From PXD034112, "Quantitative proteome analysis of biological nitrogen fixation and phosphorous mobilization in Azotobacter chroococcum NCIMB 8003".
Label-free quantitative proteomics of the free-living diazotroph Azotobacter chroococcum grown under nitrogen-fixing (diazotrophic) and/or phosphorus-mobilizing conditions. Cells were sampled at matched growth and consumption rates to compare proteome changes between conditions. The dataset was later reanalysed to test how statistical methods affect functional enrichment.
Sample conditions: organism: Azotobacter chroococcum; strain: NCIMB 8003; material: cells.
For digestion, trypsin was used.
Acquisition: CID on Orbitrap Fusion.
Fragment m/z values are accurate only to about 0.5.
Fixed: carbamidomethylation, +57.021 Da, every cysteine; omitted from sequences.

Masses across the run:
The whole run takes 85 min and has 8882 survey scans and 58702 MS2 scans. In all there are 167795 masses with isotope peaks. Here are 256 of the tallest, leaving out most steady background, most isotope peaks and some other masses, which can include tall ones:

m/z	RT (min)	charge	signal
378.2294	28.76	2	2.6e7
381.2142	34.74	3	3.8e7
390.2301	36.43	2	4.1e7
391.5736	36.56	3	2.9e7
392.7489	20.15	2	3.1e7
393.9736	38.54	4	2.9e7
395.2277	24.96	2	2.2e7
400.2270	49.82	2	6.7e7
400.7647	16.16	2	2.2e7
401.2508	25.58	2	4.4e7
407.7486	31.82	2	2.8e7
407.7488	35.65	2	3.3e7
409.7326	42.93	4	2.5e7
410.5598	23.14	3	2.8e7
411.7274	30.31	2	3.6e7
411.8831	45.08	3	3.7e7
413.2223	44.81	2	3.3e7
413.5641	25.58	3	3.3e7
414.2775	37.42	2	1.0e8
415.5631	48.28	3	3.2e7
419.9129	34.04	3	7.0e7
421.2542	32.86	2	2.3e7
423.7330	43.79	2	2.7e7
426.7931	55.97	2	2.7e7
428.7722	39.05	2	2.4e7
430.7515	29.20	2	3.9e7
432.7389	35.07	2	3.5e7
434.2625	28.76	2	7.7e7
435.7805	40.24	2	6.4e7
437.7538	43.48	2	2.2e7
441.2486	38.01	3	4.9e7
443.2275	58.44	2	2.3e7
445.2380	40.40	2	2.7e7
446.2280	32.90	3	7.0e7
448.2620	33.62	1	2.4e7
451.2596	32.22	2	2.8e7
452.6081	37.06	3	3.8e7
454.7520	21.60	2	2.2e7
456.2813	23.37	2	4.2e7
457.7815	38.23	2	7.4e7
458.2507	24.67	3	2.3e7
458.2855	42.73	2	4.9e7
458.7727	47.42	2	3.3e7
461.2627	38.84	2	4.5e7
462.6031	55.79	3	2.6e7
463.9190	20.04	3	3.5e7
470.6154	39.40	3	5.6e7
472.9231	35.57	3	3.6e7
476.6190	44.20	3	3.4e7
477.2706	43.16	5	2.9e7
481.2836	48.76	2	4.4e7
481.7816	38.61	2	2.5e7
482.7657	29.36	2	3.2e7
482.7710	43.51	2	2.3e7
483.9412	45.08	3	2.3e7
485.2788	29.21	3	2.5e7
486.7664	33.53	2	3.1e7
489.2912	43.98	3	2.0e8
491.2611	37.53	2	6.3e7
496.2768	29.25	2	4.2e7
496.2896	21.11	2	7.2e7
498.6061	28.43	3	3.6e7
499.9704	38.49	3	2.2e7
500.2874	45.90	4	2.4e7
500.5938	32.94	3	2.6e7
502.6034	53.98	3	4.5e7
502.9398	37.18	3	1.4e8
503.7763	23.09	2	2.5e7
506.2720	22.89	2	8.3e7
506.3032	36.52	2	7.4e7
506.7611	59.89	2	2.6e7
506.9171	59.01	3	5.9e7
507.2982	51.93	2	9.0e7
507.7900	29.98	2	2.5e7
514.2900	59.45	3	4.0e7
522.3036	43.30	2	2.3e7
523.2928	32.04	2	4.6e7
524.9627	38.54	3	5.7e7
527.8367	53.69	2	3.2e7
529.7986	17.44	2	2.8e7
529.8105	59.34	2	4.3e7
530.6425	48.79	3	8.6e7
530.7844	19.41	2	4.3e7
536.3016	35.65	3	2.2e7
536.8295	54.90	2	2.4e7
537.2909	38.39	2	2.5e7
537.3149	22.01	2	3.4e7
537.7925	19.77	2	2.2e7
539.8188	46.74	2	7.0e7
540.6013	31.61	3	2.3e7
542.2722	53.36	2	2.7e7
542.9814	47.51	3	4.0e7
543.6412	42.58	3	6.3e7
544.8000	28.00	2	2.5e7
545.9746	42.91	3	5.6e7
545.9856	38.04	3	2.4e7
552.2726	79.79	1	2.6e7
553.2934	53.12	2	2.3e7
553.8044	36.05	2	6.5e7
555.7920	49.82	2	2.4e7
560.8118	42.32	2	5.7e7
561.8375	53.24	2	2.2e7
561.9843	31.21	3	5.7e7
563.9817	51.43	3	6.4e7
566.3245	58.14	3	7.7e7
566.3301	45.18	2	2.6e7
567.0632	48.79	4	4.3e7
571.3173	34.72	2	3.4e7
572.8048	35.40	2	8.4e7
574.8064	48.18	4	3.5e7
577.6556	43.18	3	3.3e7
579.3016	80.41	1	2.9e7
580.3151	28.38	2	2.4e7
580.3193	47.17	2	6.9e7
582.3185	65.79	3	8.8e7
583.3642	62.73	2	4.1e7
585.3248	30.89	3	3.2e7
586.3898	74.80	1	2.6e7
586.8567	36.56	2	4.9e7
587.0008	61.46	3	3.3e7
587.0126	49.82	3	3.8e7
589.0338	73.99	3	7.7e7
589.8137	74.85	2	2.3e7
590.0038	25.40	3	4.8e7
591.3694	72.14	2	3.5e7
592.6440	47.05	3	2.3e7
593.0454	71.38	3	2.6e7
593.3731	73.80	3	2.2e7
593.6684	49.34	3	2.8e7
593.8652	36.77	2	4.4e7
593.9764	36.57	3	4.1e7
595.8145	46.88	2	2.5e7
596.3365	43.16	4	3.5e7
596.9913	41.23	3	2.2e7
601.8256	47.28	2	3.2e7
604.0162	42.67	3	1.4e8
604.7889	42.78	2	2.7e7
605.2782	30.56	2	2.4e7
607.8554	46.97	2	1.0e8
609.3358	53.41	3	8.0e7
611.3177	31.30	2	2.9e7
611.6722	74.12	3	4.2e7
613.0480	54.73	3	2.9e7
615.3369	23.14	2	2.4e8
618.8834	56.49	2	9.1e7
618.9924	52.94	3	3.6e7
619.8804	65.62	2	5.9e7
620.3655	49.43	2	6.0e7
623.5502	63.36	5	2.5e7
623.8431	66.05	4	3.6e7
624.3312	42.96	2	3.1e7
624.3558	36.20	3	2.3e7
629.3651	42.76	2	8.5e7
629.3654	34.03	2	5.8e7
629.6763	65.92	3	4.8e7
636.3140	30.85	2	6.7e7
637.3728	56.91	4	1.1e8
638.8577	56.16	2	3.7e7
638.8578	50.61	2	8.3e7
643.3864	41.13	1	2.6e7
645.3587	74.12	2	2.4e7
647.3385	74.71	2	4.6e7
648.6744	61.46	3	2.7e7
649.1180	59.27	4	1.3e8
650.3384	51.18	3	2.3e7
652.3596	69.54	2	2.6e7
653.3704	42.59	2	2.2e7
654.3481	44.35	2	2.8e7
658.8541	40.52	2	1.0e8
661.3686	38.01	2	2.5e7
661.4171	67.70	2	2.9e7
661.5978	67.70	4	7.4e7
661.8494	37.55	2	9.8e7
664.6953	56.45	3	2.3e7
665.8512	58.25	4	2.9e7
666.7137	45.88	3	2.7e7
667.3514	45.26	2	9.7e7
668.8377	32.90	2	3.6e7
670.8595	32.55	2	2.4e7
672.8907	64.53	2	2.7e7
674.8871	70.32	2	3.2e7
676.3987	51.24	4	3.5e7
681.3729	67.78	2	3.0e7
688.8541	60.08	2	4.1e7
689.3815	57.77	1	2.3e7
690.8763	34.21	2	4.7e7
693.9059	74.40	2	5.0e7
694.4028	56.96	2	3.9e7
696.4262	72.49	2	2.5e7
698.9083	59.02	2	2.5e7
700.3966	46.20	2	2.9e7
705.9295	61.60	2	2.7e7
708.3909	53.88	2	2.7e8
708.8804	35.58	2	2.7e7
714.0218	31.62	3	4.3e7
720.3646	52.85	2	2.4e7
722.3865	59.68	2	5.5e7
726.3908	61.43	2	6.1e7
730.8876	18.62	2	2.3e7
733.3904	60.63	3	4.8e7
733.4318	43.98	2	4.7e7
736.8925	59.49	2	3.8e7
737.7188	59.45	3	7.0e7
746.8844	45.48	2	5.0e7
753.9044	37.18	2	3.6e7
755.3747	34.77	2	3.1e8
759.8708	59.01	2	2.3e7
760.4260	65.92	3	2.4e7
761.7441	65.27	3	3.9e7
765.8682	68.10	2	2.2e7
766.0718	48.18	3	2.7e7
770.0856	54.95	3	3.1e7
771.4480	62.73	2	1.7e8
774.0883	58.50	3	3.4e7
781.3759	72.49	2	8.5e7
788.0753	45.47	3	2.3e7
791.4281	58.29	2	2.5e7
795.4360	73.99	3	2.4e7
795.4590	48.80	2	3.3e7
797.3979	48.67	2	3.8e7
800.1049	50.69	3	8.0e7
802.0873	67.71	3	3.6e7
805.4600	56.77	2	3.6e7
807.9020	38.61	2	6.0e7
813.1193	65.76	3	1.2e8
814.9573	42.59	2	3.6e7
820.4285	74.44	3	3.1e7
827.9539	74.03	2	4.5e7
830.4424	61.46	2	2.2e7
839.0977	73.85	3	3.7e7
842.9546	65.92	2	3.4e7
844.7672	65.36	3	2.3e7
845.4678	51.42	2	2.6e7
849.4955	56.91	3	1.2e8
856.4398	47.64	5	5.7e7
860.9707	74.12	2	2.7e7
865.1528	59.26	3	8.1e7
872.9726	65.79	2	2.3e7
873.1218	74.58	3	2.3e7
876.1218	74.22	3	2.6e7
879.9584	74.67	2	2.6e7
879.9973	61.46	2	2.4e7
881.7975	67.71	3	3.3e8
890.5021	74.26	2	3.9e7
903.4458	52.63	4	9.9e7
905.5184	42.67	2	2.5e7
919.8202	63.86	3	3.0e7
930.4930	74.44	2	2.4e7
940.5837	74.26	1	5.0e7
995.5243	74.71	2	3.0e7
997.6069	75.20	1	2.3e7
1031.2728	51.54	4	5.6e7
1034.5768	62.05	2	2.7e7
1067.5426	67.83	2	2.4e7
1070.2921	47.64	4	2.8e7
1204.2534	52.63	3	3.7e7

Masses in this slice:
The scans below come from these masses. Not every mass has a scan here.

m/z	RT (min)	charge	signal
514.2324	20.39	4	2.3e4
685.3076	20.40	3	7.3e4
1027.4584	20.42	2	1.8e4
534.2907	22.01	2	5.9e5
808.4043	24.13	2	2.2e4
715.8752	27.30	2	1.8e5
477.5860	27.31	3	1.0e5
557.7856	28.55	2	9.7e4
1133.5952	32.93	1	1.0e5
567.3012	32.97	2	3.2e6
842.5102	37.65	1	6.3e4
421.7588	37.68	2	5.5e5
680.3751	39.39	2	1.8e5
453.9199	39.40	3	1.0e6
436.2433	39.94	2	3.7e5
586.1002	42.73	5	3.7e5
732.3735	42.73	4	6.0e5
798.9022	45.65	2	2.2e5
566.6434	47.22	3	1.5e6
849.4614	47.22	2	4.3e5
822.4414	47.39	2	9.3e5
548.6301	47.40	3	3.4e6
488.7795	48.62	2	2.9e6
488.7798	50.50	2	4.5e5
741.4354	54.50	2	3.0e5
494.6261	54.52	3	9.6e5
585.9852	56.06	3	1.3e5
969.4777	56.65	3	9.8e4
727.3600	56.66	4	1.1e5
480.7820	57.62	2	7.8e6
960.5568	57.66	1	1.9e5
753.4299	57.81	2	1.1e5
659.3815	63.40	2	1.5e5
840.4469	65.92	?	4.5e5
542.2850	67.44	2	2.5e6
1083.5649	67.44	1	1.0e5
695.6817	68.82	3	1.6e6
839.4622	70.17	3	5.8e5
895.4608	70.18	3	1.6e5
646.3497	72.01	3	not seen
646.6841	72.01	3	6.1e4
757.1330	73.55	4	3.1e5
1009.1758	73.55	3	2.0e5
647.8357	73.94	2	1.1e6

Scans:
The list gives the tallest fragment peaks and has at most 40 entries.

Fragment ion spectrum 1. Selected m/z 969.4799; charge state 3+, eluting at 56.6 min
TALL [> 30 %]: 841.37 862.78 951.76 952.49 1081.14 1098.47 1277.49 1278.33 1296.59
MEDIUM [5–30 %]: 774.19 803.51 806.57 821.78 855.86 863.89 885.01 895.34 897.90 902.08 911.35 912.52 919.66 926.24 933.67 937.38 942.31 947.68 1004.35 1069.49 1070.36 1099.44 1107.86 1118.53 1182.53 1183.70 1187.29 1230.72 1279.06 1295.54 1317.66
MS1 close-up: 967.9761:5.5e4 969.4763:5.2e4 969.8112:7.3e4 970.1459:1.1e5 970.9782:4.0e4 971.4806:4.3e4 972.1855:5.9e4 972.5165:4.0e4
Sequences that fit: {"SEHPIEGEEQQPHLLLVDDDTTFTR": "90%"}
Identified fragments: y22²⁺ at 1277.49 | b15²⁺ at 862.78 | b10-H2O at 1118.53 | b16²⁺ at 919.66 | y11 at 1295.54 | y9 at 1069.49 | y10 at 1182.53 | b14²⁺ at 806.57 | y14²⁺ at 821.78 | y19²⁺ at 1107.86

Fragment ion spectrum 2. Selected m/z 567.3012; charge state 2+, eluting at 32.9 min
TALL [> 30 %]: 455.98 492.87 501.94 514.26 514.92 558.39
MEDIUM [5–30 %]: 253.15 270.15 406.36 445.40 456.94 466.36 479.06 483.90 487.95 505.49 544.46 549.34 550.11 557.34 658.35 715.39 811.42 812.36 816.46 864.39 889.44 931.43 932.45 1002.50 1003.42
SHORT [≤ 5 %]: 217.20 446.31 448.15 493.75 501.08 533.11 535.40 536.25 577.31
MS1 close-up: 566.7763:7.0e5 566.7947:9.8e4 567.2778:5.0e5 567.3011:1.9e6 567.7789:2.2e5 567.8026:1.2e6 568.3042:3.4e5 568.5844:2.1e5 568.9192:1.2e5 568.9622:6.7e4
Sequences that fit: {"IRTGETGTDAI": "99%"}
Identified fragments: b10²⁺ or y10-H2O²⁺ at 501.94 | b10-H2O²⁺ at 492.87 | parent-H2O²⁺ at 558.39 | b9²⁺ at 466.36 | b10 at 1002.50 | b9 at 931.43 | b5 at 557.34 | y9 at 864.39 | b8 at 816.46 | b10 13C at 1003.42 | b6 at 658.35 | b7 at 715.39 | b9 13C at 932.45 | b2 at 270.15 | b2-NH3 at 253.15 | y6 at 577.31

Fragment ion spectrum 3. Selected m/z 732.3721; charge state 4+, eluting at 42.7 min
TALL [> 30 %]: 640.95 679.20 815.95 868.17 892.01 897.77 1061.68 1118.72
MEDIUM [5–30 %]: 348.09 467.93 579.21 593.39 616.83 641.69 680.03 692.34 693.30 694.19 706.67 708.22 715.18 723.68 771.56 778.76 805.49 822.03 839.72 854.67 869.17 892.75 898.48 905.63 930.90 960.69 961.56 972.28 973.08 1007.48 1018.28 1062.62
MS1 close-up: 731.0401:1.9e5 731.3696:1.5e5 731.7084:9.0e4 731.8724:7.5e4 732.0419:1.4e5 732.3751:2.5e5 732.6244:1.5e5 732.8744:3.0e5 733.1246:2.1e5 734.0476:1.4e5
Sequences that fit: {"HVEVQVLSDGQGHAIHLGDRDCSLQR": "99%"}
Identified fragments: y24³⁺ at 897.77 | y17³⁺ at 640.95 | y15²⁺ at 868.17 | y19²⁺ at 1061.68 | y18³⁺ or y11²⁺ at 679.20 | b6 at 692.34 | y17²⁺ at 960.69 | y15³⁺ at 579.21 | y19³⁺ at 708.22 | b16²⁺ or y23³⁺ at 854.67 | b7 at 805.49 | b5 at 593.39 | y7²⁺ at 467.93 | b9 at 1007.48 | y14²⁺ at 839.72 | y18²⁺ at 1018.28

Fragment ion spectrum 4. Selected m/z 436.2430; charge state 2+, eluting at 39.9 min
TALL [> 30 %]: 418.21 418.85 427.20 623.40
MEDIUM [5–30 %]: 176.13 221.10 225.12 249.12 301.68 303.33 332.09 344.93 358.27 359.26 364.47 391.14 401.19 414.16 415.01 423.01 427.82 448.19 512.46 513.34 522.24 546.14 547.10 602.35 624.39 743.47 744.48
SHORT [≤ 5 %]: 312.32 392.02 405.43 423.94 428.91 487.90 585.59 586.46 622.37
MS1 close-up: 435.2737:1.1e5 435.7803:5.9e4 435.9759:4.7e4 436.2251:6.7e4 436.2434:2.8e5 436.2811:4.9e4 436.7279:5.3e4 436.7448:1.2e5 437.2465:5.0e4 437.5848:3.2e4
Sequences that fit: {"FTTYAIR": "90%"}
Identified fragments: parent-H2O²⁺ at 427.20 | y5 at 623.40 | b2 at 249.12 | y5 13C at 624.39 | a2 at 221.10 | y4 at 522.24 | y5-H2O²⁺ at 303.33 | y3 at 359.26 | b3-H2O at 332.09 | y5²⁺ at 312.32

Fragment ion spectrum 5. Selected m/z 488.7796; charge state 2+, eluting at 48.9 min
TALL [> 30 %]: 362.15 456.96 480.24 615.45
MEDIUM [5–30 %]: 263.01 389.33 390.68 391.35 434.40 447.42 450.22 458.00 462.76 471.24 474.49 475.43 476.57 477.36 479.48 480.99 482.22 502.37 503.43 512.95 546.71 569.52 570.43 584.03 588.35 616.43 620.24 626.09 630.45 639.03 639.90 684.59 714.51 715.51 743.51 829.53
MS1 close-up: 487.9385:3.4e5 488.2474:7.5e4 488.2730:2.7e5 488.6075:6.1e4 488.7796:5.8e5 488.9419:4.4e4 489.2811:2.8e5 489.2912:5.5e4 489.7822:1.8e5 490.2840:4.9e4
Sequences that fit: {"M[+15.9949]DVILLEK": "99%"}
Identified fragments: y5 at 615.45 | parent-H2O²⁺ at 480.24 | b3 at 362.15 | y4 at 502.37 | y6 at 714.51 | y5 13C at 616.43 | y3 at 389.33 | b2 at 263.01 | y6 13C at 715.51 | b5 at 588.35 | y7 at 829.53 | y4 13C at 503.43

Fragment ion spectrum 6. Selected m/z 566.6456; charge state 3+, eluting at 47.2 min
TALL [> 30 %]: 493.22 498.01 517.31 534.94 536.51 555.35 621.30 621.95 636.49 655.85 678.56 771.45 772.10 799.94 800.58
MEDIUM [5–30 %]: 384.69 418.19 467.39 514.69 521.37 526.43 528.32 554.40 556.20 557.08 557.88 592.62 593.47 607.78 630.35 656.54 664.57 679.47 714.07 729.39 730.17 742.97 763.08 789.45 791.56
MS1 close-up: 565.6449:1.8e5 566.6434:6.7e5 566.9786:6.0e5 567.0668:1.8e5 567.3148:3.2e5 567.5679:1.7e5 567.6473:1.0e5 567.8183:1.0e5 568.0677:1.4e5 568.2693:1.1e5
Sequences that fit: {"VGGENGIGRLDIVENR": "99%"}
Identified fragments: y15²⁺ at 799.94 | y9²⁺ at 536.51 | y12²⁺ at 678.56 | y14²⁺ at 771.45 | y11²⁺ at 621.30 | b11²⁺ at 534.94 | y4 at 517.31 | y5 at 630.35 | y3 at 418.19 | y13²⁺ at 742.97

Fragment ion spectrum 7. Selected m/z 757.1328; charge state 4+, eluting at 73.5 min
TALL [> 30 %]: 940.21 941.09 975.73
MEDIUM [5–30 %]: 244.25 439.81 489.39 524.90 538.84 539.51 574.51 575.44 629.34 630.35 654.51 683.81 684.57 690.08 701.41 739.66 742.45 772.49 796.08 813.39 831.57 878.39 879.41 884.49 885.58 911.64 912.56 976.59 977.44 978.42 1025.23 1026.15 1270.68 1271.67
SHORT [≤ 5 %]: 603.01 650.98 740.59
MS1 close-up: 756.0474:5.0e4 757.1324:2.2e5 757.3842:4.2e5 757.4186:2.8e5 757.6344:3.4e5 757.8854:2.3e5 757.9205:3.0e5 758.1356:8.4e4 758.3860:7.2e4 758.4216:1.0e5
Sequences that fit: {"NREFMEAVVAGCALVAAADGSISSSEKQK": "90%"}
Identified fragments: y19²⁺ at 940.21 | y20²⁺ at 975.73 | b10²⁺ at 574.51 | b9²⁺ at 538.84 | b8²⁺ at 489.39 | y21²⁺ at 1025.23 | y21³⁺ at 683.81 | y18²⁺ at 911.64 | y15²⁺ at 739.66 | y14²⁺ at 690.08 | b7 at 878.39 | y13²⁺ at 654.51 | y16²⁺ at 796.08 | b7 13C at 879.41 | b7²⁺ at 439.81 | y17²⁺ at 831.57 | b11²⁺ at 603.01 | y20³⁺ at 650.98

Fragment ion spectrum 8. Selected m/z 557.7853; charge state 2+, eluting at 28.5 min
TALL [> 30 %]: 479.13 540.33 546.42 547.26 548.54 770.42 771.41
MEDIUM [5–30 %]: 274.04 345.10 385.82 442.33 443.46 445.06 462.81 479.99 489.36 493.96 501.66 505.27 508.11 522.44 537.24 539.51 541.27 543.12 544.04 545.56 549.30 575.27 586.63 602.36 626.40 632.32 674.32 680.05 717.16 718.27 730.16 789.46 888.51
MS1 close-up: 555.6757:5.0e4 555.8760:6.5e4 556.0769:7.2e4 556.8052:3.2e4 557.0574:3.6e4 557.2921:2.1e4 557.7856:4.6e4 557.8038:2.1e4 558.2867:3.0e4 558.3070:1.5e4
Sequences that fit: {"ASDAPALGEQR": "99%"}
Identified fragments: y7 at 770.42 | parent-H2O²⁺ at 548.54 | y9²⁺ at 479.13 | y7 13C at 771.41 | b4 at 345.10 | y4 at 489.36 | b7 at 626.40 | y7²⁺ at 385.82 | b3 at 274.04 | y5 at 602.36 | y10²⁺ at 522.44 | b5 at 442.33

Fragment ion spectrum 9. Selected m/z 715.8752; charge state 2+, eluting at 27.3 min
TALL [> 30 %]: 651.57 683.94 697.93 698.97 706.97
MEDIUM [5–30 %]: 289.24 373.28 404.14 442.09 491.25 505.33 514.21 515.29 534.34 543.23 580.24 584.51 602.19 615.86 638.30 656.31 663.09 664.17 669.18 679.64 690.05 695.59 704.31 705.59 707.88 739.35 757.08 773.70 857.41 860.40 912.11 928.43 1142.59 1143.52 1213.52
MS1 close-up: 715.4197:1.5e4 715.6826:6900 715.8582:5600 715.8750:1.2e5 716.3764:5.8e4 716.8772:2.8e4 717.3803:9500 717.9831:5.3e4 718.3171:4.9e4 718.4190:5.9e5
Sequences that fit: {"ELRDAATGNVDAAK": "99%"}
Identified fragments: parent-H2O²⁺ at 706.97 | y13²⁺ at 651.57 | b11 at 1142.59 | b6 at 656.31 | b4 at 514.21 | b11 13C at 1143.52 | b9 at 928.43 | b12 at 1213.52 | y3 at 289.24 | b6-H2O at 638.30 | b10-H2O²⁺ at 505.33 | b7-H2O at 739.35 | y4 at 404.14

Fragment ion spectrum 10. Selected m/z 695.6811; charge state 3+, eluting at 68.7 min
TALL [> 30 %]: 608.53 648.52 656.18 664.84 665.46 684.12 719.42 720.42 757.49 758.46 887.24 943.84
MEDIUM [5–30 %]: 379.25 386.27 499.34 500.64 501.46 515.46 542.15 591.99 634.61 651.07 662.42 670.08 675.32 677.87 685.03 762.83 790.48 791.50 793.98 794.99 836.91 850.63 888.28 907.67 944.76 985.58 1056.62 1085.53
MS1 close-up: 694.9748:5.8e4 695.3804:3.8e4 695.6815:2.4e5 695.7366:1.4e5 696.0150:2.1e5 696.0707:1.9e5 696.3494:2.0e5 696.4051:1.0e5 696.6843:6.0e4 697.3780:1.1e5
Sequences that fit: {"ADEAHFIGEDPLAGYLNPR": "99%"}
Identified fragments: b13²⁺ at 684.12 | y6 at 719.42 | y6 13C at 720.42 | b12²⁺ at 648.52 | y7 at 790.48 | y5 at 662.42 | y4 at 499.34 | b16²⁺ at 850.63 | b15²⁺ at 793.98 | y3 at 386.27 | b17²⁺ at 907.67 | b11²⁺ at 591.99 | b10 at 1085.53

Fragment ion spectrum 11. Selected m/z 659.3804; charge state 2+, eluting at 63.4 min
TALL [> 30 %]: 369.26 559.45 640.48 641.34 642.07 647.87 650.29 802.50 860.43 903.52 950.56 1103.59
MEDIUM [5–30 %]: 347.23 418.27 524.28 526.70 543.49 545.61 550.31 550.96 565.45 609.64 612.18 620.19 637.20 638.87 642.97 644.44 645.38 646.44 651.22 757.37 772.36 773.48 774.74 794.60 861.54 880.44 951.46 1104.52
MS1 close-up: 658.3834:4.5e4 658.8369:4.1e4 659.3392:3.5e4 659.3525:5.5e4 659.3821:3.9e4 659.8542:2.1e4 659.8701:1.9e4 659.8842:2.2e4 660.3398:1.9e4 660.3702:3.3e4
Sequences that fit: {"SLTLTDNLLTAR": "35%"}
Identified fragments: parent-H2O²⁺ at 650.29 | y7 at 802.50 | y10²⁺ at 559.45 | y8 at 903.52 | y3 at 347.23

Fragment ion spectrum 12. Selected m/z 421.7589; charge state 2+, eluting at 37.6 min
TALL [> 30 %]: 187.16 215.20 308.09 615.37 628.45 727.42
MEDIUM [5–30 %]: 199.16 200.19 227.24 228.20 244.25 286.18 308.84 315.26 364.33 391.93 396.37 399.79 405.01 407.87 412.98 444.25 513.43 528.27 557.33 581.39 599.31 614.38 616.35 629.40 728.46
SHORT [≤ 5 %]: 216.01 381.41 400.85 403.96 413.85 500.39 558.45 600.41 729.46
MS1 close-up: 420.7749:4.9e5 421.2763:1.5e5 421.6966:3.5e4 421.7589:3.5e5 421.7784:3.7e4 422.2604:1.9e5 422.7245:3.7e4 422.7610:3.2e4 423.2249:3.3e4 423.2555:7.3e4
Sequences that fit: {"TLALEAKP": "99%"}
Identified fragments: y6 at 628.45 | b7 at 727.42 | a2 at 187.16 | b2 at 215.20 | y6 13C at 629.40 | b7 13C at 728.46 | b7²⁺ at 364.33 | y5 at 557.33 | y2-NH3 at 227.24 | parent-H2O²⁺ at 412.98 | b6 at 599.31 | y4 at 444.25 | b3 at 286.18 | y2 at 244.25 | y3 at 315.26 | b6-H2O at 581.39 | b5 at 528.27 | b6 13C at 600.41 | a5 at 500.39 | y5 13C at 558.45 | b4-H2O at 381.41

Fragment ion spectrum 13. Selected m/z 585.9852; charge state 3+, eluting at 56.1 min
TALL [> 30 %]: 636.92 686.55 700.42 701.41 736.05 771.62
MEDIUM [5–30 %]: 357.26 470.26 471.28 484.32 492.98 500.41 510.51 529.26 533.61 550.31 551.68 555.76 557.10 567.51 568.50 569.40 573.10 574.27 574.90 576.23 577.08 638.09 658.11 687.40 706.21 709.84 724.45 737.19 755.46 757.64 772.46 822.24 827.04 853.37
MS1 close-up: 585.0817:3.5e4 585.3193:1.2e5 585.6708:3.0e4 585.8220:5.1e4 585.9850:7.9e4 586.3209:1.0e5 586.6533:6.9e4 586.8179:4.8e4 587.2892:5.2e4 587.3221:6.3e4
Sequences that fit: no reliable match

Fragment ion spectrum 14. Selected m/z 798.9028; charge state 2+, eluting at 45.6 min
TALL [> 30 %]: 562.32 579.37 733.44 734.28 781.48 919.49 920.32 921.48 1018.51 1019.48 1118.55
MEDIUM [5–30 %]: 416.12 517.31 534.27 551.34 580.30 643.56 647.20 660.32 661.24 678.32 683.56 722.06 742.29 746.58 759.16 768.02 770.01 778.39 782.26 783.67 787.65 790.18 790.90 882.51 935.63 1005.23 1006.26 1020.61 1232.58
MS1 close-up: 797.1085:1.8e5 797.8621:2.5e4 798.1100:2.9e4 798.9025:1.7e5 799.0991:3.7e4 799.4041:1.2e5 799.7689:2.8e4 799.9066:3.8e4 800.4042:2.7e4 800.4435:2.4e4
Sequences that fit: {"YTTNVVDASEEQIK": "90%"}
Identified fragments: y9 at 1018.51 | y8 at 919.49 | b5 at 579.37 | y8 13C at 920.32 | y6 at 733.44 | b5-NH3 at 562.32 | b6 at 678.32 | parent-H2O²⁺ at 790.18 | b6-H2O at 660.32 | a5 at 551.34 | y4 at 517.31

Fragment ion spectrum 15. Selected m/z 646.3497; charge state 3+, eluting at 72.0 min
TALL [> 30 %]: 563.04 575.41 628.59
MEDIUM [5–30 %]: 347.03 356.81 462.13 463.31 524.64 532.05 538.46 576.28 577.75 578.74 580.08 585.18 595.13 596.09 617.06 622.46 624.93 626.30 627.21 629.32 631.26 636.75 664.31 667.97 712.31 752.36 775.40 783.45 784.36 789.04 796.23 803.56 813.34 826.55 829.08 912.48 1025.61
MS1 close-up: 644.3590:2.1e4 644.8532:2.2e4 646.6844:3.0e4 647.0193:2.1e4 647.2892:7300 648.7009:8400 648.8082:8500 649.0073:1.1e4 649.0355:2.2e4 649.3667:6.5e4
Sequences that fit: {"DIERLADLVEAHLDTAR": "99%"}
Identified fragments: y10²⁺ at 563.04 | y5 at 575.41 | b7 at 813.34 | b9 at 1025.61 | y7 at 783.45 | y6 at 712.31 | y4 at 462.13 | y8 at 912.48 | b14²⁺ or b7-NH3 at 796.23 | y6²⁺ at 356.81 | y5 13C at 576.28 | b10²⁺ at 577.75 | y3 at 347.03

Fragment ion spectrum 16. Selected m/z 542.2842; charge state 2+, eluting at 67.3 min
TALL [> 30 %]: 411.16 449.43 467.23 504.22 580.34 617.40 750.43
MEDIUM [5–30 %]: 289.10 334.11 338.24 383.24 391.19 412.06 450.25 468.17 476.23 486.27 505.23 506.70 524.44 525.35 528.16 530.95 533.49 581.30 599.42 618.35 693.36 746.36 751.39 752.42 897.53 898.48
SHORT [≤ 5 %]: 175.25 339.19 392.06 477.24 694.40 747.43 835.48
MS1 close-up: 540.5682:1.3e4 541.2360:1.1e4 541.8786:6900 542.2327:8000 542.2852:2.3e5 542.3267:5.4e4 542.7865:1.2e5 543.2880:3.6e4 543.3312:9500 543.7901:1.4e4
Sequences that fit: {"DAFGLIEYR": "99%"}
Identified fragments: y4 at 580.34 | y7²⁺ at 449.43 | y6 at 750.43 | b5 at 504.22 | y3 at 467.23 | b6 at 617.40 | y2 at 338.24 | y4 13C at 581.30 | y6 13C at 751.39 | parent-H2O²⁺ at 533.49 | b3 at 334.11 | b5 13C at 505.23 | y7 at 897.53 | b4 at 391.19 | y3 13C at 468.17 | b7 at 746.36 | y5 at 693.36 | b5-H2O at 486.27 | b6 13C at 618.35 | y7 13C at 898.48 | b6-H2O at 599.42 | y1 at 175.25 | b4 13C at 392.06 | y5 13C at 694.40 | b7 13C at 747.43

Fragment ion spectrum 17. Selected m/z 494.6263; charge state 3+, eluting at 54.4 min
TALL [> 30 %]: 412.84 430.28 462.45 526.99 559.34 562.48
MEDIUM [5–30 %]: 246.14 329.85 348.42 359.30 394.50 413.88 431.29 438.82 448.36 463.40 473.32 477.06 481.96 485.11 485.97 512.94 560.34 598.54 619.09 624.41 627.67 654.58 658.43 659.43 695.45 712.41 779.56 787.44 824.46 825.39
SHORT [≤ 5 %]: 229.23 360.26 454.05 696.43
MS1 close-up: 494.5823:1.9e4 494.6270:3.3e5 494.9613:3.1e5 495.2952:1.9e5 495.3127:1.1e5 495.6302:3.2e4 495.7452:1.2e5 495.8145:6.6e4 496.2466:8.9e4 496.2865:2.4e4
Sequences that fit: {"SARVPLAEVEALAR": "99%"}
Identified fragments: b9²⁺ at 462.45 | y5 at 559.34 | y4 at 430.28 | b10²⁺ at 526.99 | b11²⁺ at 562.48 | b8²⁺ at 412.84 | y3 at 359.30 | b12²⁺ at 619.09 | b8 at 824.46 | y2 at 246.14 | y5 13C at 560.34 | y6 at 658.43 | y6²⁺ at 329.85 | b13²⁺ at 654.58 | b7²⁺ at 348.42 | b7 at 695.45 | b8 13C at 825.39 | y4 13C at 431.29 | y7²⁺ at 394.50 | b6 at 624.41 | y7 at 787.44 | y6 13C at 659.43 | b7 13C at 696.43 | y3 13C at 360.26 | y2-NH3 at 229.23

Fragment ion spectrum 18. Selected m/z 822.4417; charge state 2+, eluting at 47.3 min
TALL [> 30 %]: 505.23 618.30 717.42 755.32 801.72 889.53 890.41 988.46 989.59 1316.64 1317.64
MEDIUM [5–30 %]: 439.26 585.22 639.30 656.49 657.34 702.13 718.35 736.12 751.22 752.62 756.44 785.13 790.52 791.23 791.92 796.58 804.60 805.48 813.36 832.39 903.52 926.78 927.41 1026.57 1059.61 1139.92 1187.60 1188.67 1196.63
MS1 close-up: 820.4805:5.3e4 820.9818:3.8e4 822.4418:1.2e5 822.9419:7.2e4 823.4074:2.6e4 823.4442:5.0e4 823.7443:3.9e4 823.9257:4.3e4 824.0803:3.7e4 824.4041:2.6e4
Sequences that fit: {"AAGKEQAVGDVLGLCR": "99%"}
Identified fragments: y8 at 889.53 | y6 at 717.42 | y9 at 988.46 | y4 at 505.23 | b8 at 755.32 | y9 13C at 989.59 | y8 13C at 890.41 | y5 at 618.30 | y12 at 1316.64 | parent-H2O²⁺ at 813.36 | y10 at 1059.61 | b5-H2O at 439.26 | y11 at 1187.60 | b8 13C at 756.44 | b10 at 927.41 | y6 13C at 718.35 | b6 at 585.22 | y7 at 832.39 | b13 at 1196.63 | b7-NH3 at 639.30 | y11 13C at 1188.67 | b11 at 1026.57

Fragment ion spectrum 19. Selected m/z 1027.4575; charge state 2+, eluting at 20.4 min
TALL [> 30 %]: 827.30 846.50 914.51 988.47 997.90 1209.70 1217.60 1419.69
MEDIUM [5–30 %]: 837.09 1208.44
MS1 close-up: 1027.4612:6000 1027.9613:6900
Sequences that fit: {"GRGYEPADSRQSDEDESR": "60%"}
Identified fragments: b8 at 846.50 | b11 at 1217.60 | b13 at 1419.69 | y7 at 837.09 | y10 at 1208.44

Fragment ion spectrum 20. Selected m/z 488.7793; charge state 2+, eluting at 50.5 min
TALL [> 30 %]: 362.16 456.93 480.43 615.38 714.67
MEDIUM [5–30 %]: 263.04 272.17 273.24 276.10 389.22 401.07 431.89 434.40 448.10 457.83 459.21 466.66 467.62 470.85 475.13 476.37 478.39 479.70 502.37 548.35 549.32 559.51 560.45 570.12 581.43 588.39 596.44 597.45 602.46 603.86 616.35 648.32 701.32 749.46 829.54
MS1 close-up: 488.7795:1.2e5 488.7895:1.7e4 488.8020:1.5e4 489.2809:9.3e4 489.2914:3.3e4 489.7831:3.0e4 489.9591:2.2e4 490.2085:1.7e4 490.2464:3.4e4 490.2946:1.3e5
The same precursor as scan 5, but 2 min later. The peaks in common include scan 5's b2, b3, b5, y3, y4, y5, y6 and y7.
Sequences that fit: {"M[+15.9949]DVILLEK": "99%"}
Identified fragments: y5 at 615.38 | b3 at 362.16 | y6 at 714.67 | parent-H2O²⁺ at 479.70 | y4 at 502.37 | y5 13C at 616.35 | b2 at 263.04 | y3 at 389.22 | b4 at 475.13 | y2 at 276.10 | b6 at 701.32 | y7 at 829.54 | b5 at 588.39

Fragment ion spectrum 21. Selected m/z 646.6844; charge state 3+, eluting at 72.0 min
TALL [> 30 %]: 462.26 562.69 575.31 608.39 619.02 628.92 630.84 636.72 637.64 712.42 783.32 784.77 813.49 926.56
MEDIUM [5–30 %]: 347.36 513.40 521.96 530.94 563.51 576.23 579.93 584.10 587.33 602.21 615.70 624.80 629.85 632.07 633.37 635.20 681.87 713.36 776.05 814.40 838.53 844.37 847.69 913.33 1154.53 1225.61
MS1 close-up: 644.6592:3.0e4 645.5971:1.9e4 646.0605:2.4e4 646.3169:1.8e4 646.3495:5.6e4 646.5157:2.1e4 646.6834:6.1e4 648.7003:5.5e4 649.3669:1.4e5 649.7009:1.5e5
Sequences that fit: {"DIERLADLVEAHLDTAR selected as M+1": "99%"}
Identified fragments: y6 at 712.42 | y16³⁺ at 608.39 | y10²⁺ at 562.69 | y5 at 575.31 | b8 at 926.56 | b7 at 813.49 | y7 at 783.32 | y4 at 462.26 | b9²⁺ at 513.40 | y3 at 347.36 | b10 at 1154.53 | y6 13C at 713.36 | b7 13C at 814.40 | b12²⁺ at 681.87 | b11 at 1225.61 | b14³⁺ at 530.94

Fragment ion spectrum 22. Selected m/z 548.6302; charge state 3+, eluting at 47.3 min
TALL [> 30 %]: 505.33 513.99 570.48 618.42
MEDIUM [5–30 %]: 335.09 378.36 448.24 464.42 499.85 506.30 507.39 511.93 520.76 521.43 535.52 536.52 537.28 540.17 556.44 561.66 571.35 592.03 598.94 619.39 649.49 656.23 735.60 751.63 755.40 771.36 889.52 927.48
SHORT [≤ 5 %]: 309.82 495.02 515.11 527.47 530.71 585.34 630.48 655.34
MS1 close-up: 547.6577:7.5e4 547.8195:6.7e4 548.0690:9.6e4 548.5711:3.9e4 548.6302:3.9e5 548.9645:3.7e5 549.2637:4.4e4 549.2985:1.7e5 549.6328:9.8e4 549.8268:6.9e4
Same neutral mass as scan 18, at another charge and at about the same time. The peaks in common include scan 18's b6, b8, b10, y4, y5 and y8.
Sequences that fit: {"AAGKEQAVGDVLGLCR": "99%"}
Identified fragments: y4 at 505.33 | b11²⁺ at 513.99 | y5 at 618.42 | b12²⁺ at 570.48 | y4 13C at 506.30 | b10²⁺ at 464.42 | y3 at 448.24 | b13²⁺ at 598.94 | b7 at 656.23 | y5 13C at 619.39 | y10-H2O²⁺ at 521.43 | y8 at 889.52 | b8 at 755.40 | y2 at 335.09 | b8²⁺ at 378.36 | b10 at 927.48 | y14²⁺ at 751.63 | b15²⁺ at 735.60 | b6 at 585.34 | y9²⁺ at 495.02 | y5²⁺ at 309.82 | b14²⁺ at 655.34

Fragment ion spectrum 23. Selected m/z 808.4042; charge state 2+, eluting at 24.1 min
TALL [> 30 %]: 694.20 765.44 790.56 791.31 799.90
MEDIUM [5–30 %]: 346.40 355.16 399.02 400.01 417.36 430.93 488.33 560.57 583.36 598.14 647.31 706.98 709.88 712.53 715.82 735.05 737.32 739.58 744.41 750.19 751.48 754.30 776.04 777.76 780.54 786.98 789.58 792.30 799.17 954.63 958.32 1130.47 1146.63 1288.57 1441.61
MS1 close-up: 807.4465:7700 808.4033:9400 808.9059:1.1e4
Sequences that fit: {"QAQAAGNLQSSEQQR": "95%"}
Identified fragments: y5 at 647.31 | b8-NH3 at 737.32 | y10 at 1146.63 | b8 at 754.30 | y14²⁺ at 744.41 | y8²⁺ at 488.33 | y12 at 1288.57 | b14 at 1441.61 | b4 at 399.02

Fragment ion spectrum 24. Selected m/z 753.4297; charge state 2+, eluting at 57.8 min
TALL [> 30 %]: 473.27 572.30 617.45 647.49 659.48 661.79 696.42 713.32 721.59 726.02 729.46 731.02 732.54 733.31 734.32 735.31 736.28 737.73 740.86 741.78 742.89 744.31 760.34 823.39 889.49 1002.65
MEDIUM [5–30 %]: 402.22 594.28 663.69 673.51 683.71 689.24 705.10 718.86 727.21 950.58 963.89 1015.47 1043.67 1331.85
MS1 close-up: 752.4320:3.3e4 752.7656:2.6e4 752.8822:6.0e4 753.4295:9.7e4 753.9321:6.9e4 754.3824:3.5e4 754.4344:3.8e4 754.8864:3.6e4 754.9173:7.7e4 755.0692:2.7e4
Sequences that fit: {"LVYQLESTVAQVR": "99%"}
Identified fragments: y4 at 473.27 | b5 at 617.45 | y8 at 889.49 | y11²⁺ at 647.49 | parent-H2O²⁺ at 744.31 | y7 at 760.34 | y5 at 572.30 | y9 at 1002.65 | y6 at 673.51 | b12 at 1331.85 | y3 at 402.22 | b9-H2O at 1015.47

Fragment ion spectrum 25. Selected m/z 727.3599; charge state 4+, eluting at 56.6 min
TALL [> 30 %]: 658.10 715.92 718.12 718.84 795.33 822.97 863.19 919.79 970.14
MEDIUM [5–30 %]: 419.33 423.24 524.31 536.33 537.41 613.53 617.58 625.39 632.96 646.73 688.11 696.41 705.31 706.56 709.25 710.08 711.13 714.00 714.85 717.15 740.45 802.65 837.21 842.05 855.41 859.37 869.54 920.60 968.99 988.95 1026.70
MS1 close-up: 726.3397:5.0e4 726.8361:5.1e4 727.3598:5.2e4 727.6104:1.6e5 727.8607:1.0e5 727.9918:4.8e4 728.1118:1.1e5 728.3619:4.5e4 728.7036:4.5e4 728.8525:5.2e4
Sequences that fit: {"SEHPIEGEEQQPHLLLVDDDTTFTR": "90%"}
Identified fragments: b16²⁺ at 919.79 | y8 at 970.14 | b15²⁺ at 863.19 | b21³⁺ at 795.33 | y12²⁺ at 705.31 | y4 at 524.31 | b17²⁺ at 968.99 | y5 at 625.39 | a5 at 536.33 | b16³⁺ at 613.53 | y3 at 423.24 | b11²⁺ at 632.96 | y6 at 740.45 | y7 at 855.41 | b18²⁺ at 1026.70

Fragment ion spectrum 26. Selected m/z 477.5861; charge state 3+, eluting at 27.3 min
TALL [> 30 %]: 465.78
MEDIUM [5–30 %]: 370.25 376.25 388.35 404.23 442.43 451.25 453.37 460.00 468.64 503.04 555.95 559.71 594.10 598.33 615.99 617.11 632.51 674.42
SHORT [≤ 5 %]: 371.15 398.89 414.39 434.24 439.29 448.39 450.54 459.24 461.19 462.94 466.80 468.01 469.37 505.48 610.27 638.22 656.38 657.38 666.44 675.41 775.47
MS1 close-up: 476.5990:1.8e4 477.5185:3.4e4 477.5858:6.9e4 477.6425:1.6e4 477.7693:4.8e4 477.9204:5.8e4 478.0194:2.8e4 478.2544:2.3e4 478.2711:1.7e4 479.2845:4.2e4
Sequences that fit: {"ELRDAATGNVDAAK": "99%"}
Identified fragments: y5 at 503.04

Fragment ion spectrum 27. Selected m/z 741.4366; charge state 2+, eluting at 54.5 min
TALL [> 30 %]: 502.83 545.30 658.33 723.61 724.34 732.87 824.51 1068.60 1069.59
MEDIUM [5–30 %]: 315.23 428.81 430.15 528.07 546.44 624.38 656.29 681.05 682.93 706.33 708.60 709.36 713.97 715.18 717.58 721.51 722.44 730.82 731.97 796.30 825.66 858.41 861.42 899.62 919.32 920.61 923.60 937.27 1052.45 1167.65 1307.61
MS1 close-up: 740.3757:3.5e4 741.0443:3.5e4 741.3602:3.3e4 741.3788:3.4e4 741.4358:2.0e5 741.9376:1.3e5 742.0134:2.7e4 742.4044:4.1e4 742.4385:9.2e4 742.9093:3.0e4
Same neutral mass as scan 17, at another charge and at about the same time. Recurring here: that scan's b6, b8, y4 and y6.
Sequences that fit: {"SARVPLAEVEALAR": "99%"}
Identified fragments: y10 at 1068.60 | y10 13C at 1069.59 | parent-H2O²⁺ at 732.87 | y6 at 658.33 | b8 at 824.51 | y8 at 858.41 | y4 at 430.15 | b10 at 1052.45 | b3 at 315.23 | b6 at 624.38 | b8 13C at 825.66 | b13 at 1307.61 | y11 at 1167.65 | b9 at 923.60

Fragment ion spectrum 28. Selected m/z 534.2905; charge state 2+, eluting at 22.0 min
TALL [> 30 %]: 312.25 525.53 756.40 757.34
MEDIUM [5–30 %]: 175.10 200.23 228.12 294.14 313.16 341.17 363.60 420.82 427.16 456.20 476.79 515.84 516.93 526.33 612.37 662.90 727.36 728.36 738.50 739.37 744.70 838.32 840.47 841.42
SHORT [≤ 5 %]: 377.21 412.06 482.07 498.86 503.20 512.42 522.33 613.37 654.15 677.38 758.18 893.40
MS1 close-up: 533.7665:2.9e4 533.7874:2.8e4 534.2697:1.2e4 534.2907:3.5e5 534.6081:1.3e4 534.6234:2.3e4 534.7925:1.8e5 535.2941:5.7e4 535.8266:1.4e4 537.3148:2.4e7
Sequences that fit: {"NILDGKDHR": "99%"}
Identified fragments: y2 at 312.25 | b7 at 756.40 | parent-H2O²⁺ at 525.53 | b7 13C at 757.34 | y7²⁺ at 420.82 | y7 at 840.47 | y5 at 612.37 | y6 at 727.36 | a2 at 200.23 | b7-H2O at 738.50 | b2 at 228.12 | y7 13C at 841.42 | y2-H2O at 294.14 | b3 at 341.17 | b4 at 456.20 | y1 at 175.10 | y3 at 427.16 | b8 at 893.40

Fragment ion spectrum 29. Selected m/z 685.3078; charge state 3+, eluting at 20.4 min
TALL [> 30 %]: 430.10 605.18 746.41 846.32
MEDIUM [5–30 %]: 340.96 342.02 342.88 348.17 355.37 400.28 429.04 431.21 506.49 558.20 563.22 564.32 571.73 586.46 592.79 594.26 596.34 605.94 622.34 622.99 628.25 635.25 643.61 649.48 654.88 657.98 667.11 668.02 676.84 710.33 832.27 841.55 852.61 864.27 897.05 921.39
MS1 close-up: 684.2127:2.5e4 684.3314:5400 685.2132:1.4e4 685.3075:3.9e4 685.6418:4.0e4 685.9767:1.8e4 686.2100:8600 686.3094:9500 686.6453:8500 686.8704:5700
Sequences that fit: {"GRGYEPADSRQSDEDESR": "90%"}
Identified fragments: y10²⁺ at 605.18 | b8 at 846.32 | y13²⁺ at 746.41 | b5 at 563.22 | b13²⁺ at 710.33 | y5 at 635.25 | b5 13C at 564.32 | b15²⁺ at 832.27 | b16²⁺ at 897.05

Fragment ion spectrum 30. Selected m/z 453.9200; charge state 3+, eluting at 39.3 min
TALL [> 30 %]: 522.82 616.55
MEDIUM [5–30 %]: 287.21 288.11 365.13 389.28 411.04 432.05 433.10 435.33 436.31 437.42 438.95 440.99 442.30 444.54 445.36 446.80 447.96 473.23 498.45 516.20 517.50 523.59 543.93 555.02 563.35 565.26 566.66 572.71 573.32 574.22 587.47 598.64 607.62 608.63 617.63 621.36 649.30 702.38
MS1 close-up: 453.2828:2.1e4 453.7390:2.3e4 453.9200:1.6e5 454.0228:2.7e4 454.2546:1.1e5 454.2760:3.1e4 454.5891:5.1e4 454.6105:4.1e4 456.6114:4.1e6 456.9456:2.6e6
Sequences that fit: {"KSLESLEHAFAK": "99%"}
Identified fragments: y11²⁺ at 616.55 | y5 at 573.32 | b11²⁺ or y11-H2O²⁺ at 607.62 | y4 at 436.31 | parent-H2O³⁺ at 447.96 | y5²⁺ at 287.21 | y10²⁺ at 572.71 | y9²⁺ at 516.20 | y5 13C at 574.22 | y6 at 702.38 | b9²⁺ at 498.45 | y3 at 365.13

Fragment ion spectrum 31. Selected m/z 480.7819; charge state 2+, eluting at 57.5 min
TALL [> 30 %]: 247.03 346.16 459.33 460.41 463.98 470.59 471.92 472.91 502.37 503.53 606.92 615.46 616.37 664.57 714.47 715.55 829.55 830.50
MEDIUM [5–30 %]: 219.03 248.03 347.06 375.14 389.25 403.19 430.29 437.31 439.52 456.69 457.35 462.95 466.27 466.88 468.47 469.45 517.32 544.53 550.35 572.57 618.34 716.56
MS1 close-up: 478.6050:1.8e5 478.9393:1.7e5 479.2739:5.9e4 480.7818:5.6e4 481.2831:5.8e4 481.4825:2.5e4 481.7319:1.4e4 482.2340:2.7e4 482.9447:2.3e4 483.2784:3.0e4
Relative to scan 20, this peptide measures about 15.99 Da lighter. Shared peaks include that scan's y3, y4, y5, y6 and y7. Moved by the same mass: scan 20's b2 to 247.03, b3 to 346.16, b4 to 459.33.
Sequences that fit: {"MDVILLEK": "99%"}
Identified fragments: y6 at 714.47 | y5 at 615.46 | y7 at 829.55 | parent-H2O²⁺ at 471.92 | b2 at 247.03 | y4 at 502.37 | y5 13C at 616.37 | b3 at 346.16 | b4 at 459.33 | y3 at 389.25 | a2 at 219.03

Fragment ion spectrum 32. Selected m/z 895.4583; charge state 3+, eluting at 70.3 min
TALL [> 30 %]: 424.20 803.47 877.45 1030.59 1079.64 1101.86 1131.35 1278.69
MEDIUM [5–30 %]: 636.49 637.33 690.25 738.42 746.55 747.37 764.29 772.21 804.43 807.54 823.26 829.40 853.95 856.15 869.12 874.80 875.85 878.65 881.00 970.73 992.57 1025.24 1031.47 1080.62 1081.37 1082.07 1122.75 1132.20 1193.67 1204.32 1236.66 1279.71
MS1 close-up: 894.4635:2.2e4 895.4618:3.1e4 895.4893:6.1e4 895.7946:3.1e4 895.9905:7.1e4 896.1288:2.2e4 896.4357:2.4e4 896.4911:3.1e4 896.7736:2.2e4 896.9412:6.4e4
Sequences that fit: {"M[+15.9949]IAM[+15.9949]KNATDNAGELISDLQLVYNK": "90%"}
Identified fragments: b21²⁺ at 1131.35 | b15²⁺ at 803.47 | y9 at 1079.64 | y7 at 877.45 | y3 at 424.20 | y19-H2O²⁺ at 1030.59 | b19²⁺ at 1025.24 | y13²⁺ or y6-H2O at 746.55 | y7 13C at 878.65 | y8 at 992.57 | b11 at 1193.67 | y5 at 636.49 | y9 13C at 1080.62 | b13²⁺ at 690.25

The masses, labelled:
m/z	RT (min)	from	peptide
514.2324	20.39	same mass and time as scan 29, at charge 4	GRGYEPADSRQSDEDESR
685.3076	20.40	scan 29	GRGYEPADSRQSDEDESR
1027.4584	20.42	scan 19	GRGYEPADSRQSDEDESR (uncertain)
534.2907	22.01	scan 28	NILDGKDHR
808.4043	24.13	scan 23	QAQAAGNLQSSEQQR
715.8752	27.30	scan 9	ELRDAATGNVDAAK
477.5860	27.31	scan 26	ELRDAATGNVDAAK
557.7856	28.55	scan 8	ASDAPALGEQR
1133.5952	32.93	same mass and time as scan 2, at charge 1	IRTGETGTDAI
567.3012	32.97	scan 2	IRTGETGTDAI
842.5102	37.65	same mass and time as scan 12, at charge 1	TLALEAKP
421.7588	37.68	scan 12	TLALEAKP
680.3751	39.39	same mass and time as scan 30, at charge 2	KSLESLEHAFAK
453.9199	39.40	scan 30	KSLESLEHAFAK
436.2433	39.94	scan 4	FTTYAIR
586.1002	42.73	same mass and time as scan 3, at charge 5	HVEVQVLSDGQGHAIHLGDRDCSLQR
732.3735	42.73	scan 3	HVEVQVLSDGQGHAIHLGDRDCSLQR
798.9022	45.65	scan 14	YTTNVVDASEEQIK
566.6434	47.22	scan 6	VGGENGIGRLDIVENR
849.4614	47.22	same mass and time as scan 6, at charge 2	VGGENGIGRLDIVENR
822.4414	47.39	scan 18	AAGKEQAVGDVLGLCR
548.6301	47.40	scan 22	AAGKEQAVGDVLGLCR
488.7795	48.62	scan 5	M[+15.9949]DVILLEK
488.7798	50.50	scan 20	M[+15.9949]DVILLEK
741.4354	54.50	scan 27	SARVPLAEVEALAR
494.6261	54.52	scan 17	SARVPLAEVEALAR
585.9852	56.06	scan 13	unlabelled
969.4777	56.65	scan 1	SEHPIEGEEQQPHLLLVDDDTTFTR
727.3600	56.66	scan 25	SEHPIEGEEQQPHLLLVDDDTTFTR
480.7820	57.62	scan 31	MDVILLEK
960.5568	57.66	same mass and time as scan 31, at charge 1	MDVILLEK
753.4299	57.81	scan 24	LVYQLESTVAQVR
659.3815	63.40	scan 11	SLTLTDNLLTAR (only a guess)
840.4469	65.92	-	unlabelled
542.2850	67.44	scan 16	DAFGLIEYR
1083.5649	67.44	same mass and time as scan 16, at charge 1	DAFGLIEYR
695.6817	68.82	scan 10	ADEAHFIGEDPLAGYLNPR
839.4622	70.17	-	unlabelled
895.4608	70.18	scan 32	M[+15.9949]IAM[+15.9949]KNATDNAGELISDLQLVYNK
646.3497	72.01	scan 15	DIERLADLVEAHLDTAR
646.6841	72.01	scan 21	DIERLADLVEAHLDTAR selected as M+1
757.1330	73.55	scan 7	NREFMEAVVAGCALVAAADGSISSSEKQK
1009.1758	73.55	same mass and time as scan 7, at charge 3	NREFMEAVVAGCALVAAADGSISSSEKQK
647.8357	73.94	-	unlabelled